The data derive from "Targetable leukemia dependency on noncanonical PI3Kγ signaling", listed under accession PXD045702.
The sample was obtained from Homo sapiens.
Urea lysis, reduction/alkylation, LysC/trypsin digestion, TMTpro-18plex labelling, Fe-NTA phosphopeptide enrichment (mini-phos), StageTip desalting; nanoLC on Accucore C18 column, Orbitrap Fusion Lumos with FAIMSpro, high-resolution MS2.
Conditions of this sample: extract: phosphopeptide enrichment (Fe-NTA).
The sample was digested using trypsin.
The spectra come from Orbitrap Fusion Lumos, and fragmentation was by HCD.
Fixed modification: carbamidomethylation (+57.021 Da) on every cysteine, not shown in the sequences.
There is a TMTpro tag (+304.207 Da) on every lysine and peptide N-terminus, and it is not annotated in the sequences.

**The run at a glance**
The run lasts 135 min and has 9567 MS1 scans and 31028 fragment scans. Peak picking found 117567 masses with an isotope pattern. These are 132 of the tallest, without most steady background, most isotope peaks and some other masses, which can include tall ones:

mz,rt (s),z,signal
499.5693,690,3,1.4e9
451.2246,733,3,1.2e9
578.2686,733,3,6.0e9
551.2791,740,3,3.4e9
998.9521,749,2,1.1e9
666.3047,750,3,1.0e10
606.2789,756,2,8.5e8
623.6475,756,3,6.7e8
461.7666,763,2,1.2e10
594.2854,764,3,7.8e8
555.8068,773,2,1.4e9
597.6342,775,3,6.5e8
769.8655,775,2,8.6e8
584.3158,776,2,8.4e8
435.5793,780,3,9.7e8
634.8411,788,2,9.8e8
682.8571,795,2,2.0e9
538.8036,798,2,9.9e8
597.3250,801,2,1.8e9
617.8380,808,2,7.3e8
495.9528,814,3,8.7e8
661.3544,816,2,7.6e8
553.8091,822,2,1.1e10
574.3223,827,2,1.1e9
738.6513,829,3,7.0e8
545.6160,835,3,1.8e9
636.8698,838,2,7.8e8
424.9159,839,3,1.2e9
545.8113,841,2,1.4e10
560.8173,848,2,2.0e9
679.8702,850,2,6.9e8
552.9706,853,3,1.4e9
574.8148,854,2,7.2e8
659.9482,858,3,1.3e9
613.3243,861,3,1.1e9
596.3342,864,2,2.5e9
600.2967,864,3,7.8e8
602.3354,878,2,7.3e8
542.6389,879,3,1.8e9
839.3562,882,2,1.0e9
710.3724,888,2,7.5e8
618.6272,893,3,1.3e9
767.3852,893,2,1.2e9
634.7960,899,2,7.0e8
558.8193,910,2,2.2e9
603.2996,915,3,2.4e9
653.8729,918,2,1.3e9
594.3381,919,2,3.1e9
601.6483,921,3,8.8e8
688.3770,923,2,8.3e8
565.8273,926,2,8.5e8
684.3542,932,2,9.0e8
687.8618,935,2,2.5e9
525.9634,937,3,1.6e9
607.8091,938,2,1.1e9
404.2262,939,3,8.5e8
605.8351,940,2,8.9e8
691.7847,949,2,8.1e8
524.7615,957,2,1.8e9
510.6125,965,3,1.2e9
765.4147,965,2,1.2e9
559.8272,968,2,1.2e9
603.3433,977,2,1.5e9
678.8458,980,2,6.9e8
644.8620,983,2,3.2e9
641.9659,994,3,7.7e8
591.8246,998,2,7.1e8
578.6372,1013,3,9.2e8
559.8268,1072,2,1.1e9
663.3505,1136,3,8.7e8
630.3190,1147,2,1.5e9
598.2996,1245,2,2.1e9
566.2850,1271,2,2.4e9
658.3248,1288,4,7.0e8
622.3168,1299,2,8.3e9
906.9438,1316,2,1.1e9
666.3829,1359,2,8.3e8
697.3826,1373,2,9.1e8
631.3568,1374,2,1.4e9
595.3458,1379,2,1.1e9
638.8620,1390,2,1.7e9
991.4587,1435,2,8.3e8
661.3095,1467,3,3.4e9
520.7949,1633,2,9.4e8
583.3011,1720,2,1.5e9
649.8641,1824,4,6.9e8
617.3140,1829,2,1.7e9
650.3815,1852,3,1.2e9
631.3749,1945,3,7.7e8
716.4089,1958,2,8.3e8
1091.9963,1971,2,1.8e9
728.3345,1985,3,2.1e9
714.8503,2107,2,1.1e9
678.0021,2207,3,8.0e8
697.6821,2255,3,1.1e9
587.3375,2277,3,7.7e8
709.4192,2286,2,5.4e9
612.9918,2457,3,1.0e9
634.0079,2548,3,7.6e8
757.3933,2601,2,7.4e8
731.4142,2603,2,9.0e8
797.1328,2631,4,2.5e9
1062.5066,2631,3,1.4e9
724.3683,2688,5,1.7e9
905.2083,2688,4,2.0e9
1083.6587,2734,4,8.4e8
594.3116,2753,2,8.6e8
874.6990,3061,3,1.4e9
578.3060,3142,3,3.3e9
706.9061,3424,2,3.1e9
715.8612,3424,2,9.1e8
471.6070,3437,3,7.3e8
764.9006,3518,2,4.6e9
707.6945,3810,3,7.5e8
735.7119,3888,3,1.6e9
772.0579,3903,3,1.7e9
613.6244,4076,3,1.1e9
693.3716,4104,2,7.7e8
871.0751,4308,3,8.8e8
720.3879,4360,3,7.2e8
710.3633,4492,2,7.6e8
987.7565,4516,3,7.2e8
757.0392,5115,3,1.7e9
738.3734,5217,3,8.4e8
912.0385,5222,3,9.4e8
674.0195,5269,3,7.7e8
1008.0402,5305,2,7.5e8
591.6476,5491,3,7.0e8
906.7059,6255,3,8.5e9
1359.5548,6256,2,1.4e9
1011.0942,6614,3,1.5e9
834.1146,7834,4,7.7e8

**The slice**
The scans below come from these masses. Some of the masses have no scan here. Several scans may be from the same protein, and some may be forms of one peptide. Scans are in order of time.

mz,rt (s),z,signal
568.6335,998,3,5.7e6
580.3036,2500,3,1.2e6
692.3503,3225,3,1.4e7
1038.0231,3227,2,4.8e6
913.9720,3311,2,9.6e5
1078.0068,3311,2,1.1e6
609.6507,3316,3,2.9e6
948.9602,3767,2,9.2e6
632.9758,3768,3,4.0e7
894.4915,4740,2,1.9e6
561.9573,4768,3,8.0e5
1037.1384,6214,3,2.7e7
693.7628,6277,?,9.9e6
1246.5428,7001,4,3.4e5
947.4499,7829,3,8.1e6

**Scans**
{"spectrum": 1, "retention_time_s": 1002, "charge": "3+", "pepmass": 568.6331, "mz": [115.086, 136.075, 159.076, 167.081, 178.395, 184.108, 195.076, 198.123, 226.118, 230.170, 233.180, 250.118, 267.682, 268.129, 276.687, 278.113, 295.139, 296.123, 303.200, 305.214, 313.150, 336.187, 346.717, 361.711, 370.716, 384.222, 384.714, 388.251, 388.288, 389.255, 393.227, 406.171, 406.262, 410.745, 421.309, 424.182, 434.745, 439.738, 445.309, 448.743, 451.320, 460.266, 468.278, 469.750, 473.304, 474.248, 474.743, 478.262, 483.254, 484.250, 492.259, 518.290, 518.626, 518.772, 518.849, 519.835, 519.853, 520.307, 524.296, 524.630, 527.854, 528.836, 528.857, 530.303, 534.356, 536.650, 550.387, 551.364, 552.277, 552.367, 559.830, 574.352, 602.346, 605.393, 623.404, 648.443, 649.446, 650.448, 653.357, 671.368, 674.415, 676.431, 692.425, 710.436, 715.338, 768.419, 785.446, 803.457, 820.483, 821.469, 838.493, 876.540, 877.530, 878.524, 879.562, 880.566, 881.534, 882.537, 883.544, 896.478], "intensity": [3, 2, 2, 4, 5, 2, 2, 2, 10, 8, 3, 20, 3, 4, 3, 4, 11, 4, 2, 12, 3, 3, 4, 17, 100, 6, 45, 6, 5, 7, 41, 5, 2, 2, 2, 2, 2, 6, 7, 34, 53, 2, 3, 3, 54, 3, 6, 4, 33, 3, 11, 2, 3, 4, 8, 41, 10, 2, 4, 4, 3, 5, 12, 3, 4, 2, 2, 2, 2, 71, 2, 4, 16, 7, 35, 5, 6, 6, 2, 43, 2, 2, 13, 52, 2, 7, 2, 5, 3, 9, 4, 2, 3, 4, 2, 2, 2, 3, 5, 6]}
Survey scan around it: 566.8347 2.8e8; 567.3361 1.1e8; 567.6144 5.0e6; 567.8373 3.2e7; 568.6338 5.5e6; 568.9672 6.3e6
What each peak is:
451.320	y1
552.367	y2
276.687	y2++
623.404	y3
710.436	y4
838.493	y5
468.278	y6++
473.304	b2
602.346	b3
534.356	y2-H2O
267.682	y2-H2O++
605.393	y3-H2O
303.200	y3-H2O++
692.425	y4-H2O
346.717	y4-H2O++
820.483	y5-H2O
821.469	y5-NH3
410.745	y5-H2O++
671.368	b4-H3PO4
768.419	b5-H3PO4
896.478	b6-H3PO4
445.309	a2
574.352	a3
295.139	internal PQS-H2O
313.150	internal PQS
305.214	tag ion
Interpretation: PAES[Phospho]PQSATK (very high)
From: Zinc finger protein 318 (ZNF318, Q5VUA4)

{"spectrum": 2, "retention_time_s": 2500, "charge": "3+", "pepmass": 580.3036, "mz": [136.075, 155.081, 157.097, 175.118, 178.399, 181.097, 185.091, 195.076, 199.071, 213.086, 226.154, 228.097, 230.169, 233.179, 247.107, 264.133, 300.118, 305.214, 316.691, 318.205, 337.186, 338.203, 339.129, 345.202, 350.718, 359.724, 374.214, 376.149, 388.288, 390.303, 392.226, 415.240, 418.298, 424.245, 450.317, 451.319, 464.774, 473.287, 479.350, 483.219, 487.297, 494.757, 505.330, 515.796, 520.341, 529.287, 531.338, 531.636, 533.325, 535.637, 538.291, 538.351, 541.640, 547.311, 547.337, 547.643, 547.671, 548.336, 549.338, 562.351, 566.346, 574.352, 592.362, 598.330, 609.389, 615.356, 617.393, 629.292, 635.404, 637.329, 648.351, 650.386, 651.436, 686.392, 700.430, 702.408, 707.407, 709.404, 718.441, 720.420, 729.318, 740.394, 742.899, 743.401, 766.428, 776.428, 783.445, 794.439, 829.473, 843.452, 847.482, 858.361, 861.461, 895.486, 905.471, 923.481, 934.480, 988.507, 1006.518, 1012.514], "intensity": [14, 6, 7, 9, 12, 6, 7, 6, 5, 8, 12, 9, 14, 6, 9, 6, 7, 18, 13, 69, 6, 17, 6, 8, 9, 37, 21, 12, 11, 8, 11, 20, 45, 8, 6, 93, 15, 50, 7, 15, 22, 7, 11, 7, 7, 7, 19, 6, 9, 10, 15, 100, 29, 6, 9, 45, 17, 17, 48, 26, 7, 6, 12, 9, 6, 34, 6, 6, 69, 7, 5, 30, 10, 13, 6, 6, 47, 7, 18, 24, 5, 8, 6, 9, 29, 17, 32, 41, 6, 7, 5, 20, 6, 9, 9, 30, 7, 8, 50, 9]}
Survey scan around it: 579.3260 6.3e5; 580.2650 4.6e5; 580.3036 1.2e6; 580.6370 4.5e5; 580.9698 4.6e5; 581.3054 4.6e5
What each peak is:
451.319	y1
538.351	y2
635.404	y3
318.205	y3++
418.298	b1
549.338	b2
650.386	b3
707.407	b4
794.439	b5
923.481	b6
520.341	y2-H2O
617.393	y3-H2O
718.441	y4-H3PO4
359.724	y4-H3PO4++
847.482	y5-H3PO4
424.245	y5-H3PO4++
776.428	b5-H2O
905.471	b6-H2O
1006.518	b7-H3PO4
390.303	a1
895.486	a6
547.643	precursor-H3PO4+++
157.097	internal PS-CO
185.091	internal PS
305.214	tag ion
Interpretation: LMTGSET[Phospho]PSK (very high)
From: Zinc finger protein 318 (ZNF318, Q5VUA4)

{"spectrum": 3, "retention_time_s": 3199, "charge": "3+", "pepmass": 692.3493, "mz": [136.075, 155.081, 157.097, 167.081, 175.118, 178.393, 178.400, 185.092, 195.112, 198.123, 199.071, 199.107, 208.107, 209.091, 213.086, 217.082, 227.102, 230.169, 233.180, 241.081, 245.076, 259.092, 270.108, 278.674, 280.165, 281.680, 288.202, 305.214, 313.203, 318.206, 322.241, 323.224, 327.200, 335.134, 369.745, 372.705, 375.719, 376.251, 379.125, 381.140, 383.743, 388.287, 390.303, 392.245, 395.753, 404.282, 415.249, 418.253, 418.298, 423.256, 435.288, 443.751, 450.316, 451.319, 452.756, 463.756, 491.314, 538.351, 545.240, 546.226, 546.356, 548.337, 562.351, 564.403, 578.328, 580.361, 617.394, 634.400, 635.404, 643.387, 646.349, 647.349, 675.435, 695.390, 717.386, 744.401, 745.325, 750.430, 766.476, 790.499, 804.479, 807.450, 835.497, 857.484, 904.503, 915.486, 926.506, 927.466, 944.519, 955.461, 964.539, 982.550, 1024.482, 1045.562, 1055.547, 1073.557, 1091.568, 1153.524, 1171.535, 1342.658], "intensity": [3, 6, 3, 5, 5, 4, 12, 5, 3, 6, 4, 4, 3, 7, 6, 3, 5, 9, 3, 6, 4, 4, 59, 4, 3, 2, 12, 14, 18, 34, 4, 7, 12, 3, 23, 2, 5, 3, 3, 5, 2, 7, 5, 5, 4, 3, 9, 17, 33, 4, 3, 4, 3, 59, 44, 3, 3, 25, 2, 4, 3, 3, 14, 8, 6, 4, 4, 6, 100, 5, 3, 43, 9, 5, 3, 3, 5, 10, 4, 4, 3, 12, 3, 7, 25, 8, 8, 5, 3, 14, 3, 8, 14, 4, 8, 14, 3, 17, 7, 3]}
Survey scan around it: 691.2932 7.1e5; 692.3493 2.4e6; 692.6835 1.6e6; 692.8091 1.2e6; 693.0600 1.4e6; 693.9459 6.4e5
What each peak is:
451.319	y1
538.351	y2
635.404	y3
318.206	y3++
750.430	y4
375.719	y4++
807.450	y5
904.503	y6
452.756	y6++
418.298	b1
578.328	b2
745.325	b3
955.461	b5
1171.535	b7
617.394	y3-H2O
443.751	y6-H2O++
647.349	b3-H3PO4
744.401	b4-H3PO4
857.484	b5-H3PO4
944.519	b6-H3PO4
1024.482	b6-H2O
1073.557	b7-H3PO4
1153.524	b7-H2O
1342.658	b10-H3PO4
390.303	a1
927.466	a5
155.081	internal PG
157.097	internal PS-CO
167.081	internal PS-H2O
185.092	internal PS
199.071	internal SE-H2O
199.107	internal EP-CO
209.091	internal EP-H2O
213.086	internal DP
217.082	internal SE
227.102	internal EP
270.108	internal PGD
305.214	tag ion
Interpretation: LCS[Phospho]PLSEPGDPSK (very high)
From: Zinc finger protein 318 (ZNF318, Q5VUA4)

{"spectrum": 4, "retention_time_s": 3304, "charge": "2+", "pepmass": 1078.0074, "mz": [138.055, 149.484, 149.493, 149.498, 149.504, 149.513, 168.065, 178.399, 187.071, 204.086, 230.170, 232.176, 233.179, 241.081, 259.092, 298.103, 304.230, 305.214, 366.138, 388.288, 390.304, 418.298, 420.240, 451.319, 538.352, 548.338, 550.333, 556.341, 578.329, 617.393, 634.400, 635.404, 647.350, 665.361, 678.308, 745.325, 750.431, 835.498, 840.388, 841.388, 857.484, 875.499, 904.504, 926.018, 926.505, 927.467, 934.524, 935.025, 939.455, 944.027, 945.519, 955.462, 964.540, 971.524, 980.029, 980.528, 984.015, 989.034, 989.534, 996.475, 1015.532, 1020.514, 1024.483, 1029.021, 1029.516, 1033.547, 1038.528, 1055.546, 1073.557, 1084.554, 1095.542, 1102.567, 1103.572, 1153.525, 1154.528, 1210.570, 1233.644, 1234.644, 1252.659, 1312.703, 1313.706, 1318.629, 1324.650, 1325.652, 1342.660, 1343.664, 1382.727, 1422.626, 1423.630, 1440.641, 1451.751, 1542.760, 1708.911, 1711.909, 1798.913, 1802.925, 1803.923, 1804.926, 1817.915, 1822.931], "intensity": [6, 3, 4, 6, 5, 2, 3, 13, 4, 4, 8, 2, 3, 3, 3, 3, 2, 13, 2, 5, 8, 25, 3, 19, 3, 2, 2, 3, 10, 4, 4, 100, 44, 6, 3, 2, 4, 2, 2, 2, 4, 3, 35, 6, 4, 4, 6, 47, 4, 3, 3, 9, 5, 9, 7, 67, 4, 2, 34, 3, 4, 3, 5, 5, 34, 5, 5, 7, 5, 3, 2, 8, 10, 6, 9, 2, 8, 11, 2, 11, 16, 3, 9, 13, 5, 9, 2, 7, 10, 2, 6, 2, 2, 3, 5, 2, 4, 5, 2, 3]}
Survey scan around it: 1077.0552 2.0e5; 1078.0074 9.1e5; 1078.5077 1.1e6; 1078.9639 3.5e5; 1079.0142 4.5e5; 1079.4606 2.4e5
Compared with scan 3, this peptide measures about 79.97 Da heavier. Recurring here: scan 3's b2, b3, b5, y1, y2, y3, y4 and y6.
What each peak is:
451.319	y1
538.352	y2
635.404	y3
750.431	y4
904.504	y6
1033.547	y7
418.298	b1
578.329	b2
745.325	b3
955.462	b5
617.393	y3-H2O
1015.532	y7-H2O
1102.567	y8-H3PO4
1312.703	y10-H3PO4
647.350	b3-H3PO4
857.484	b5-H3PO4
1024.483	b6-H3PO4
1153.525	b7-H3PO4
1422.626	b10-H3PO4
390.304	a1
550.333	a2
927.467	a5
1029.021	precursor-H3PO4++
305.214	tag ion
1103.572	y8-H3PO4 iso1
1154.528	b7-H3PO4 iso1
1313.706	y10-H3PO4 iso1
1423.630	b10-H3PO4 iso1
Interpretation: LCS[Phospho]PLS[Phospho]EPGDPSK (very high)
From: Zinc finger protein 318 (ZNF318, Q5VUA4)

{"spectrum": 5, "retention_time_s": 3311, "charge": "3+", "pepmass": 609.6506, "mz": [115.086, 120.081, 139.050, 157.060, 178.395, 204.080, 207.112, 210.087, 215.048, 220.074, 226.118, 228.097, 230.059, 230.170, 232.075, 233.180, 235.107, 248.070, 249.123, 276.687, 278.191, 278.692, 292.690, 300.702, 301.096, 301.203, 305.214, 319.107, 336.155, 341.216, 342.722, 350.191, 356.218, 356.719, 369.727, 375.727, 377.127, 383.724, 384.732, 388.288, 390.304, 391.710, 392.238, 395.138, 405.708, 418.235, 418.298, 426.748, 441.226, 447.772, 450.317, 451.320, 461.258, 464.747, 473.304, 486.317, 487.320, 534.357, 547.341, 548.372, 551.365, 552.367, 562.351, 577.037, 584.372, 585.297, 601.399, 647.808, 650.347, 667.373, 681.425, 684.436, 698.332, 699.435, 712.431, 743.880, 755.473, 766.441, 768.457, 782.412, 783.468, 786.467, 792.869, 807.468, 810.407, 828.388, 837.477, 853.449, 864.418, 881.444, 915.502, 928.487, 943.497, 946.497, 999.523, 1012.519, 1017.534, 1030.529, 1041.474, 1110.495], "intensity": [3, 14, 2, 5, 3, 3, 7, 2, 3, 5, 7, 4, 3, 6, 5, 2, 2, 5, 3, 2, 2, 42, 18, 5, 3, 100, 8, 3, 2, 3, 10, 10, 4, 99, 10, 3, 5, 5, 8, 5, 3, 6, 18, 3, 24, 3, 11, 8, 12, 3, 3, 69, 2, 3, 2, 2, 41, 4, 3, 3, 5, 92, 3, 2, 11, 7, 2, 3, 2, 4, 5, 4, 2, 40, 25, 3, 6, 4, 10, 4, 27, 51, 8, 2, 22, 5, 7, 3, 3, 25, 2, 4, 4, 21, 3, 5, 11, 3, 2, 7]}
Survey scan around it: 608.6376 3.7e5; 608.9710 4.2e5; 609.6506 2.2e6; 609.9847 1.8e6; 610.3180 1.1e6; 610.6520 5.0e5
What each peak is:
451.320	y1
552.367	y2
276.687	y2++
699.435	y3
786.467	y4
946.497	y5
1017.534	y6
418.298	b1
585.297	b2
810.407	b4
881.444	b5
1041.474	b6
534.357	y2-H2O
681.425	y3-H2O
341.216	y3-H2O++
768.457	y4-H2O
384.732	y4-H2O++
928.487	y5-H2O
464.747	y5-H2O++
999.523	y6-H2O
487.320	b2-H3PO4
584.372	b3-H3PO4
712.431	b4-H3PO4
783.468	b5-H3PO4
864.418	b5-NH3
943.497	b6-H3PO4
1030.529	b7-H3PO4
1110.495	b7-H2O
390.304	a1
782.412	a4
853.449	a5
204.080	internal AC-CO
207.112	internal SF-CO
220.074	internal CS-CO
226.118	internal PQ
230.059	internal CS-H2O
232.075	internal AC
235.107	internal SF
248.070	internal CS
249.123	internal FT
301.096	internal ACS-H2O
319.107	internal ACS
336.155	internal SFT
377.127	internal CSF-H2O
395.138	internal CSF
120.081	imm F
305.214	tag ion
Interpretation: LS[Phospho]PQACSFTK (very high)
From: Zinc finger protein 318 (ZNF318, Q5VUA4)

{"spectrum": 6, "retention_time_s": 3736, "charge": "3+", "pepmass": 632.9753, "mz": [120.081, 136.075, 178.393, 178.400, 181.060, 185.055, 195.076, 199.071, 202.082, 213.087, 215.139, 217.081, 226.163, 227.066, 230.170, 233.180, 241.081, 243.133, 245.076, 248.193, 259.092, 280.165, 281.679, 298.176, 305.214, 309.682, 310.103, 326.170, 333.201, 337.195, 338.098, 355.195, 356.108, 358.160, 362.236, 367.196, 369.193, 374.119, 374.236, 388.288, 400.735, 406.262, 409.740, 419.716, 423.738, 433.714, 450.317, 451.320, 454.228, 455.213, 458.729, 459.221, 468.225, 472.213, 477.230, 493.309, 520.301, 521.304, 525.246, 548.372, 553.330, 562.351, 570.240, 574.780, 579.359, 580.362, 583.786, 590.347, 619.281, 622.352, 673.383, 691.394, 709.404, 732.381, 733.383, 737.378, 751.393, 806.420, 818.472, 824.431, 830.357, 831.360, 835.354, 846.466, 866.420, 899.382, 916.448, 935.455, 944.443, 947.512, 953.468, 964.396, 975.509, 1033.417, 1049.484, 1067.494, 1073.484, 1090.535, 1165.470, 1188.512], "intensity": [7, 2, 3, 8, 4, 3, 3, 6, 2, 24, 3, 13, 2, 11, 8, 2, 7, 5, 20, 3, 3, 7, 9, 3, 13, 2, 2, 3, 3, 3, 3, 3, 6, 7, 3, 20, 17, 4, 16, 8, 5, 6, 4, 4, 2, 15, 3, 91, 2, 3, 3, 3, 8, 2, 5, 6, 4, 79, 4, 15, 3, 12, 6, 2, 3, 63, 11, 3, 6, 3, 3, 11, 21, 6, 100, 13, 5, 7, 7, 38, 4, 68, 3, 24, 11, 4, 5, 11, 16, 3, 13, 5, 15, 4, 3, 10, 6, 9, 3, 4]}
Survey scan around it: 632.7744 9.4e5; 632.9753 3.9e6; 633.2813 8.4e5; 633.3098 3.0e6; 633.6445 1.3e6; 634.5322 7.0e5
What each peak is:
451.320	y1
226.163	y1++
580.362	y2
709.404	y3
824.431	y4
953.468	y5
472.213	b1
619.281	b2
831.360	b4
944.443	b5
1073.484	b6
1188.512	b7
562.351	y2-H2O
281.679	y2-H2O++
691.394	y3-H2O
806.420	y4-H2O
935.455	y5-H2O
521.304	b2-H3PO4
733.383	b4-H3PO4
846.466	b5-H3PO4
975.509	b6-H3PO4
1090.535	b7-H3PO4
916.448	a5
213.087	internal PD
215.139	internal IE-CO
217.081	internal ED-CO
227.066	internal ED-H2O
241.081	internal EE-H2O
243.133	internal IE
245.076	internal ED
259.092	internal EE
326.170	internal PDI
356.108	internal EDE-H2O
358.160	internal DIE
374.119	internal EDE
455.213	internal PDIE
570.240	internal PDIED
120.081	imm F
305.214	tag ion
Interpretation: S[Phospho]FPDIEDEEK (very high)
From: Zinc finger protein 318 (ZNF318, Q5VUA4)

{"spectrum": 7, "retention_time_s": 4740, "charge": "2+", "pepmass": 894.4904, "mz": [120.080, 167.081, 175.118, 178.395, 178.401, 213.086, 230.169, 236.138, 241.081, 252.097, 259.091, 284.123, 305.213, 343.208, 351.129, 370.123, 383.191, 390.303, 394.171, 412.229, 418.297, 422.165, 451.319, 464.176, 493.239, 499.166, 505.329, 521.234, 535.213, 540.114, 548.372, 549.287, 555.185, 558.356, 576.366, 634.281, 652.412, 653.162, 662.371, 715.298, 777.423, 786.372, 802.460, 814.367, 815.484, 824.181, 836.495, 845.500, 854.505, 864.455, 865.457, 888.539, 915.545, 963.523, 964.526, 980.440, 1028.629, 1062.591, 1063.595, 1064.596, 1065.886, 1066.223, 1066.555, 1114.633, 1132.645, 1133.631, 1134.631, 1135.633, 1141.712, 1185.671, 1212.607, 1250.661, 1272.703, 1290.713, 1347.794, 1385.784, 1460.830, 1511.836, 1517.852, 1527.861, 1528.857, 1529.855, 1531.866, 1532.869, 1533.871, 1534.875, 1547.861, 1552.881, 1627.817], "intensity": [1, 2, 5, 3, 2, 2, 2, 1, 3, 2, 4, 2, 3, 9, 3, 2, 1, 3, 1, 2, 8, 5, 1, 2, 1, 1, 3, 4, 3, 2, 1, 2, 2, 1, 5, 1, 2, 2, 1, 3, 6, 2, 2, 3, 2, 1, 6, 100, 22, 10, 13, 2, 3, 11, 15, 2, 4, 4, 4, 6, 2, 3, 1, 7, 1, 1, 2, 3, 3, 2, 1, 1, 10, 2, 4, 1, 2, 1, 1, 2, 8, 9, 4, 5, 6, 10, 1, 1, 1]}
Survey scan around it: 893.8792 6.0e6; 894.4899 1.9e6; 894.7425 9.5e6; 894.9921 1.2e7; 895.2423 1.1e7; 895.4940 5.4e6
What each peak is:
175.118	y1
343.208	y3
1212.607	y10
418.297	b1
505.329	b2
576.366	b3
802.460	b5
915.545	b6
1028.629	b7
1141.712	b8
412.229	y4-H3PO4
549.287	y5-H3PO4
662.371	y6-H3PO4
888.539	y8-H3PO4
1114.633	y10-H3PO4
1185.671	y11-H3PO4
1272.703	y12-H3PO4
558.356	b3-H2O
1347.794	b10-H3PO4
390.303	a1
548.372	a3
845.500	precursor-H3PO4++
305.213	tag ion
Interpretation: ISAPELLLHS[Phospho]PAR (very high)
From: Zinc finger protein 318 (ZNF318, Q5VUA4)

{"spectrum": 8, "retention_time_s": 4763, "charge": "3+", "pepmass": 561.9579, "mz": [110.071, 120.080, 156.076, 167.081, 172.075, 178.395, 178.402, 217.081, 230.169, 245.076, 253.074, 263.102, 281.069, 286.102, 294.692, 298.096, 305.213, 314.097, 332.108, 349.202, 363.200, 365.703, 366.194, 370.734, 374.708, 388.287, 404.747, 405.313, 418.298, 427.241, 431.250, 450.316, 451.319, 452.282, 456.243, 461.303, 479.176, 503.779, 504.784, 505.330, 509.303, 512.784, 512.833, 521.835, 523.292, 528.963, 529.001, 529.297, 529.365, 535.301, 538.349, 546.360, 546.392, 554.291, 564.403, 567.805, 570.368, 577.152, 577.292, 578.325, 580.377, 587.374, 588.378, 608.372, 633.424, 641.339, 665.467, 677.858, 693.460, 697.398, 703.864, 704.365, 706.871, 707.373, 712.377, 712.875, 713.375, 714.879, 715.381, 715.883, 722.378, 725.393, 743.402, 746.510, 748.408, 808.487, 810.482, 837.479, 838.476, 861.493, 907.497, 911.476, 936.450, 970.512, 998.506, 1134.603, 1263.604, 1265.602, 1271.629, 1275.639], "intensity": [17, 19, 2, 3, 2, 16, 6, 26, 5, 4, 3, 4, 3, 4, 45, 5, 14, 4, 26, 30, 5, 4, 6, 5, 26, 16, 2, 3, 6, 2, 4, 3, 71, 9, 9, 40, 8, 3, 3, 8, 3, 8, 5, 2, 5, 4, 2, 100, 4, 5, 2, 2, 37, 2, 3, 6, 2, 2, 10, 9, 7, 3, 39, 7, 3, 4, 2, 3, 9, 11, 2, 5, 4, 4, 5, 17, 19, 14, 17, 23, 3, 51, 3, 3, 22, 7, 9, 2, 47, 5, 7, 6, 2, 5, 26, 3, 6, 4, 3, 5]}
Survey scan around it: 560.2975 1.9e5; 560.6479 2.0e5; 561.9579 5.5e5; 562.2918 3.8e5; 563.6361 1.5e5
What each peak is:
451.319	y1
588.378	y2
294.692	y2++
748.408	y3
374.708	y3++
861.493	y4
431.250	y4++
504.784	y5++
452.282	b1
509.303	b2
936.450	b5
570.368	y2-H2O
366.194	y3-NH3++
1134.603	y7-H3PO4
567.805	y7-H3PO4++
578.325	b3-H3PO4
725.393	b4-H3PO4
838.476	b5-H3PO4
998.506	b6-H3PO4
529.297	precursor-H3PO4+++
298.096	internal CH
110.071	imm H
120.080	imm F
305.213	tag ion
Interpretation: FGS[Phospho]FLCHK (very high)
From: Zinc finger protein 318 (ZNF318, Q5VUA4)

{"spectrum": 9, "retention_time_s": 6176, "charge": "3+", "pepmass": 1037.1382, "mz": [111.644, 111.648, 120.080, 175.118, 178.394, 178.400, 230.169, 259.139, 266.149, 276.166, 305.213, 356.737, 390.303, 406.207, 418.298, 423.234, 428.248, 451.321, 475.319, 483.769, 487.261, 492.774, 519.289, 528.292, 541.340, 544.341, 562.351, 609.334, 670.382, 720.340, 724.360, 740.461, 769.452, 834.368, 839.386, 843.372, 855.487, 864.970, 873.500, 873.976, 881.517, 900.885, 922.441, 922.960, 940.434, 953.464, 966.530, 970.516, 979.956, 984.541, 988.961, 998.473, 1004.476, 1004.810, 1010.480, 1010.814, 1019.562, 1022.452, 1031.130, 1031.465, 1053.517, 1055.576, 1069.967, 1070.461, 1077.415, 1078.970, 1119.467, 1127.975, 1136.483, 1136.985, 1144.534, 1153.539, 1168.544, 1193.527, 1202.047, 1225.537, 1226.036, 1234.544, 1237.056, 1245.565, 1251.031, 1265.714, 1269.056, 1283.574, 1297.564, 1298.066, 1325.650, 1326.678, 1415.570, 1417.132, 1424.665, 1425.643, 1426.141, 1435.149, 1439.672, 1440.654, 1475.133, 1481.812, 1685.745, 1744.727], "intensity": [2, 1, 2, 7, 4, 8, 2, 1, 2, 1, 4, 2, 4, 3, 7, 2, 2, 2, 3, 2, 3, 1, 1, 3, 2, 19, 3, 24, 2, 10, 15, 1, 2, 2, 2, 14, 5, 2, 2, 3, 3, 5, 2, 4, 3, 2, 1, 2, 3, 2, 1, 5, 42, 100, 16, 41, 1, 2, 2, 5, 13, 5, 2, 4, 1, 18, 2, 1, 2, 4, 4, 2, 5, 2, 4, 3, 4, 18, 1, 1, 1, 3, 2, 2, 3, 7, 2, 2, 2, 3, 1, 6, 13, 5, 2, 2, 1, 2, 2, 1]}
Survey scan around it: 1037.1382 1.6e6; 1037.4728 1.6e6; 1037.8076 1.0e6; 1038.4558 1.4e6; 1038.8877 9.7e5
What each peak is:
175.118	y1
276.166	y2
423.234	y3
609.334	y5
724.360	y6
839.386	y7
940.434	y8
1053.517	y9
1168.544	y10
1283.574	y11
1439.672	y12
720.340	y12++
1685.745	y14
843.372	y14++
900.885	y15++
1078.970	y18++
1136.483	y19++
1234.544	y21++
418.298	b1
475.319	b2
953.464	b6
1424.665	b10
1193.527	b18++
1251.031	b19++
259.139	y2-NH3
406.207	y3-NH3
834.368	y14-H2O++
1069.967	y18-H2O++
1070.461	y18-NH3++
1127.975	y19-NH3++
1225.537	y21-H2O++
1226.036	y21-NH3++
1269.056	y22-H3PO4++
1297.564	y23-H3PO4++
544.341	b3-H3PO4
740.461	b5-H3PO4
855.487	b6-H3PO4
1326.678	b10-H3PO4
979.956	b15-H3PO4++
1144.534	b18-H3PO4++
1202.047	b19-H3PO4++
1245.565	b20-H3PO4++
390.303	a1
1004.476	precursor-H3PO4+++
1031.130	precursor-H2O+++
1031.465	precursor-NH3+++
120.080	imm F
305.213	tag ion
1004.810	precursor-H3PO4+++ iso1
1136.985	y19++ iso1
1298.066	y23-H3PO4++ iso1
Interpretation: LGS[Phospho]PVDNLEDMDRDDLTDDSVFTR (very high)
From: Zinc finger protein 318 (ZNF318, Q5VUA4)

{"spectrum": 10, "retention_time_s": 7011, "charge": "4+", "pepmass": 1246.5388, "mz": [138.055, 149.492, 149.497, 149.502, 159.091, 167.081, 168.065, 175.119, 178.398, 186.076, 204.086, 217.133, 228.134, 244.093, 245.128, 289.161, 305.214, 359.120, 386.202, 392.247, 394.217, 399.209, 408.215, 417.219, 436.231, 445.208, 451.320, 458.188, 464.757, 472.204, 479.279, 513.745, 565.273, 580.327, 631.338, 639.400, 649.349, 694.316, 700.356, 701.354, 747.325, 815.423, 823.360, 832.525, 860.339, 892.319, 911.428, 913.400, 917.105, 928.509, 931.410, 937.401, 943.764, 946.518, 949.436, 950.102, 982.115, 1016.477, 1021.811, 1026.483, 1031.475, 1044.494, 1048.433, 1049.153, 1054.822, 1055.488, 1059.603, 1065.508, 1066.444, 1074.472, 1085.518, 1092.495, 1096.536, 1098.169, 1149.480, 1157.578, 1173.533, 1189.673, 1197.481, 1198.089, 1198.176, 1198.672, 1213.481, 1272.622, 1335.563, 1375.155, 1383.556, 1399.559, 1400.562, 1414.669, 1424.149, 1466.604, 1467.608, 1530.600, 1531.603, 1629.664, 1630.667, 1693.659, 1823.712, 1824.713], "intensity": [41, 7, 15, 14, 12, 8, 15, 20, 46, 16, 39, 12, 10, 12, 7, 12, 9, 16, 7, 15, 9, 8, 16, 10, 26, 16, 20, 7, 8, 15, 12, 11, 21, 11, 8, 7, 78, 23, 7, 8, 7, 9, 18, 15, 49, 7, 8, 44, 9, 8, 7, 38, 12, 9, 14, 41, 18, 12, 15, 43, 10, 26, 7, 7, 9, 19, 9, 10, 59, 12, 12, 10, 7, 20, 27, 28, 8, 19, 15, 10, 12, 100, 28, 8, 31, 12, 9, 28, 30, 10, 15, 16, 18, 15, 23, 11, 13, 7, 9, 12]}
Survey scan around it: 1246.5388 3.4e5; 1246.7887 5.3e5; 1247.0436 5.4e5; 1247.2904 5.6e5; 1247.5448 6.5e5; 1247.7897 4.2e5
What each peak is:
175.119	y1
289.161	y2
436.231	y3
565.273	y4
694.316	y5
823.360	y6
937.401	y7
1066.444	y8
1213.481	y9
1399.559	y10
1530.600	y11
1693.659	y12
392.247	b1
479.279	b2
580.327	b3
747.325	b4
931.410	b6
1044.494	b7
1157.578	b8
949.436	b23+++
1048.433	y8-H2O
1149.480	y9-CH4SO
1335.563	y10-CH4SO
1466.604	y11-CH4SO
1629.664	y12-CH4SO
649.349	b4-H3PO4
913.400	b6-H2O
946.518	b7-H3PO4
1026.483	b7-H2O
1059.603	b8-H3PO4
359.120	internal NED
445.208	internal PFAE
458.188	internal NEDV
472.204	internal INED
159.091	imm W
305.214	tag ion
1400.562	y10 iso1
1467.608	y11-CH4SO iso1
1531.603	y11 iso1
1630.667	y12-CH4SO iso1
Interpretation: SSTS[Phospho]PSIINEDVIINGHSHEDDNPFAEYMWM[Oxidation]ENEEEFNR (moderate); SSTS[Phospho]PSIINEDVIINGHSHEDDNPFAEYM[Oxidation]WMENEEEFNR (very low)
Positional isomers that this scan does not fully resolve.
From: Polyadenylate-binding protein-interacting protein 2 (PAIP2, Q9BPZ3)

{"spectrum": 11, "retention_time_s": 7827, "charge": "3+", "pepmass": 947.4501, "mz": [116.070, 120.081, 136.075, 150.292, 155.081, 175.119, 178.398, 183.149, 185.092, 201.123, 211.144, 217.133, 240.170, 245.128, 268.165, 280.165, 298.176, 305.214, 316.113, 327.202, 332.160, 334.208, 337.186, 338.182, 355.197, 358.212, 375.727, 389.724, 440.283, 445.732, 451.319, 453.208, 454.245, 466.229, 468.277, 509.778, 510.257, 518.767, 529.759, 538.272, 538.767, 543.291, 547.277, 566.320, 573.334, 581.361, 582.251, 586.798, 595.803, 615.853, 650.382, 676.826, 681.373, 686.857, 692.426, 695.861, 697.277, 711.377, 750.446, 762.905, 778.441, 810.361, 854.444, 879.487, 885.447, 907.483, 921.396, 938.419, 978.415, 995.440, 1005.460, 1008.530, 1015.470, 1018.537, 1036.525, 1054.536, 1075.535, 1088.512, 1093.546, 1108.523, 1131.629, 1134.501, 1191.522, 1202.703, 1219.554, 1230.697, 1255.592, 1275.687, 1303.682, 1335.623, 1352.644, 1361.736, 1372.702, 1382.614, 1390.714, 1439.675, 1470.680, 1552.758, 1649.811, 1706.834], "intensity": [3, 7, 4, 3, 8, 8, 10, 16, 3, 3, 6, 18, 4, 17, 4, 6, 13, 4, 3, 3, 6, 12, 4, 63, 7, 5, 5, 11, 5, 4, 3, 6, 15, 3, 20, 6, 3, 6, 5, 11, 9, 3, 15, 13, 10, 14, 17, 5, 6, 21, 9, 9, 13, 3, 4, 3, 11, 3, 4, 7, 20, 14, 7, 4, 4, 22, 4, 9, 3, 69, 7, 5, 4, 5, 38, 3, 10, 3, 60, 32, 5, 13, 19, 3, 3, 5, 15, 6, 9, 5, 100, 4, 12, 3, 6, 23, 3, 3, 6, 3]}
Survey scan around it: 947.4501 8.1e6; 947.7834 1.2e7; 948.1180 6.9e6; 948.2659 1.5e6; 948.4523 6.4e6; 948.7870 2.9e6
What each peak is:
175.119	y1
338.182	y2
453.208	y3
582.251	y4
697.277	y5
810.361	y6
938.419	y7
995.440	y8
1108.523	y9
1255.592	y10
1352.644	y11
676.826	y11++
1439.675	y12
1552.758	y13
1649.811	y14
1706.834	y15
468.277	b1
581.361	b2
1005.460	b5
1134.501	b6
1191.522	b7
921.396	y7-NH3
978.415	y8-NH3
1335.623	y11-NH3
650.382	b3-H3PO4
778.441	b4-H3PO4
907.483	b5-H3PO4
1036.525	b6-H3PO4
1093.546	b7-H3PO4
1303.682	b9-H3PO4
1390.714	b10-H3PO4
1470.680	b10-H2O
440.283	a1
155.081	internal GP
183.149	internal PL-CO
185.092	internal SP
201.123	internal LS
211.144	internal PL
217.133	internal PF-CO
245.128	internal PF
268.165	internal GPL
280.165	internal PLS-H2O
298.176	internal PLS
316.113	internal EEG
332.160	internal SPF
355.197	internal GPLS
358.212	internal PFL
543.291	internal PFLGQ
120.081	imm F
136.075	imm Y
305.214	tag ion
Interpretation: YIS[Phospho]QEEGPLSPFLGQLDEDYR (very high)
From: Zinc finger protein 318 (ZNF318, Q5VUA4)

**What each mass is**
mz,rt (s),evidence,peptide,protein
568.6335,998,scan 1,PAES[Phospho]PQSATK,ZNF318
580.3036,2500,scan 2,LMTGSET[Phospho]PSK,ZNF318
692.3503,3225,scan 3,LCS[Phospho]PLSEPGDPSK,ZNF318
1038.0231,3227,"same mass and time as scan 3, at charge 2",LCS[Phospho]PLSEPGDPSK,ZNF318
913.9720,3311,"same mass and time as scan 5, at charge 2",LS[Phospho]PQACSFTK,ZNF318
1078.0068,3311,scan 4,LCS[Phospho]PLS[Phospho]EPGDPSK,ZNF318
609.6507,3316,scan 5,LS[Phospho]PQACSFTK,ZNF318
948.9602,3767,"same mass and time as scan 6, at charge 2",S[Phospho]FPDIEDEEK,ZNF318
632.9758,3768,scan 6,S[Phospho]FPDIEDEEK,ZNF318
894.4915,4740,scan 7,ISAPELLLHS[Phospho]PAR,ZNF318
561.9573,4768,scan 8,FGS[Phospho]FLCHK,ZNF318
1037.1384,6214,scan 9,LGS[Phospho]PVDNLEDMDRDDLTDDSVFTR,ZNF318
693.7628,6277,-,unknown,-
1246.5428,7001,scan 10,SSTS[Phospho]PSIINEDVIINGHSHEDDNPFAEYMWM[Oxidation]ENEEEFNR (site uncertain),PAIP2
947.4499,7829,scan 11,YIS[Phospho]QEEGPLSPFLGQLDEDYR,ZNF318

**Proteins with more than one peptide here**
- Scans 1, 2, 3, 4, 5, 6, 7, 8, 9 and 11: 9 peptides of Zinc finger protein 318 (ZNF318, Q5VUA4). These scans cover residues 171-194, 205-225, 470-477, 527-536, 1040-1049, 1841-1850, 1855-1864, 1887-1899 and 2187-2199 of its 2279 residues.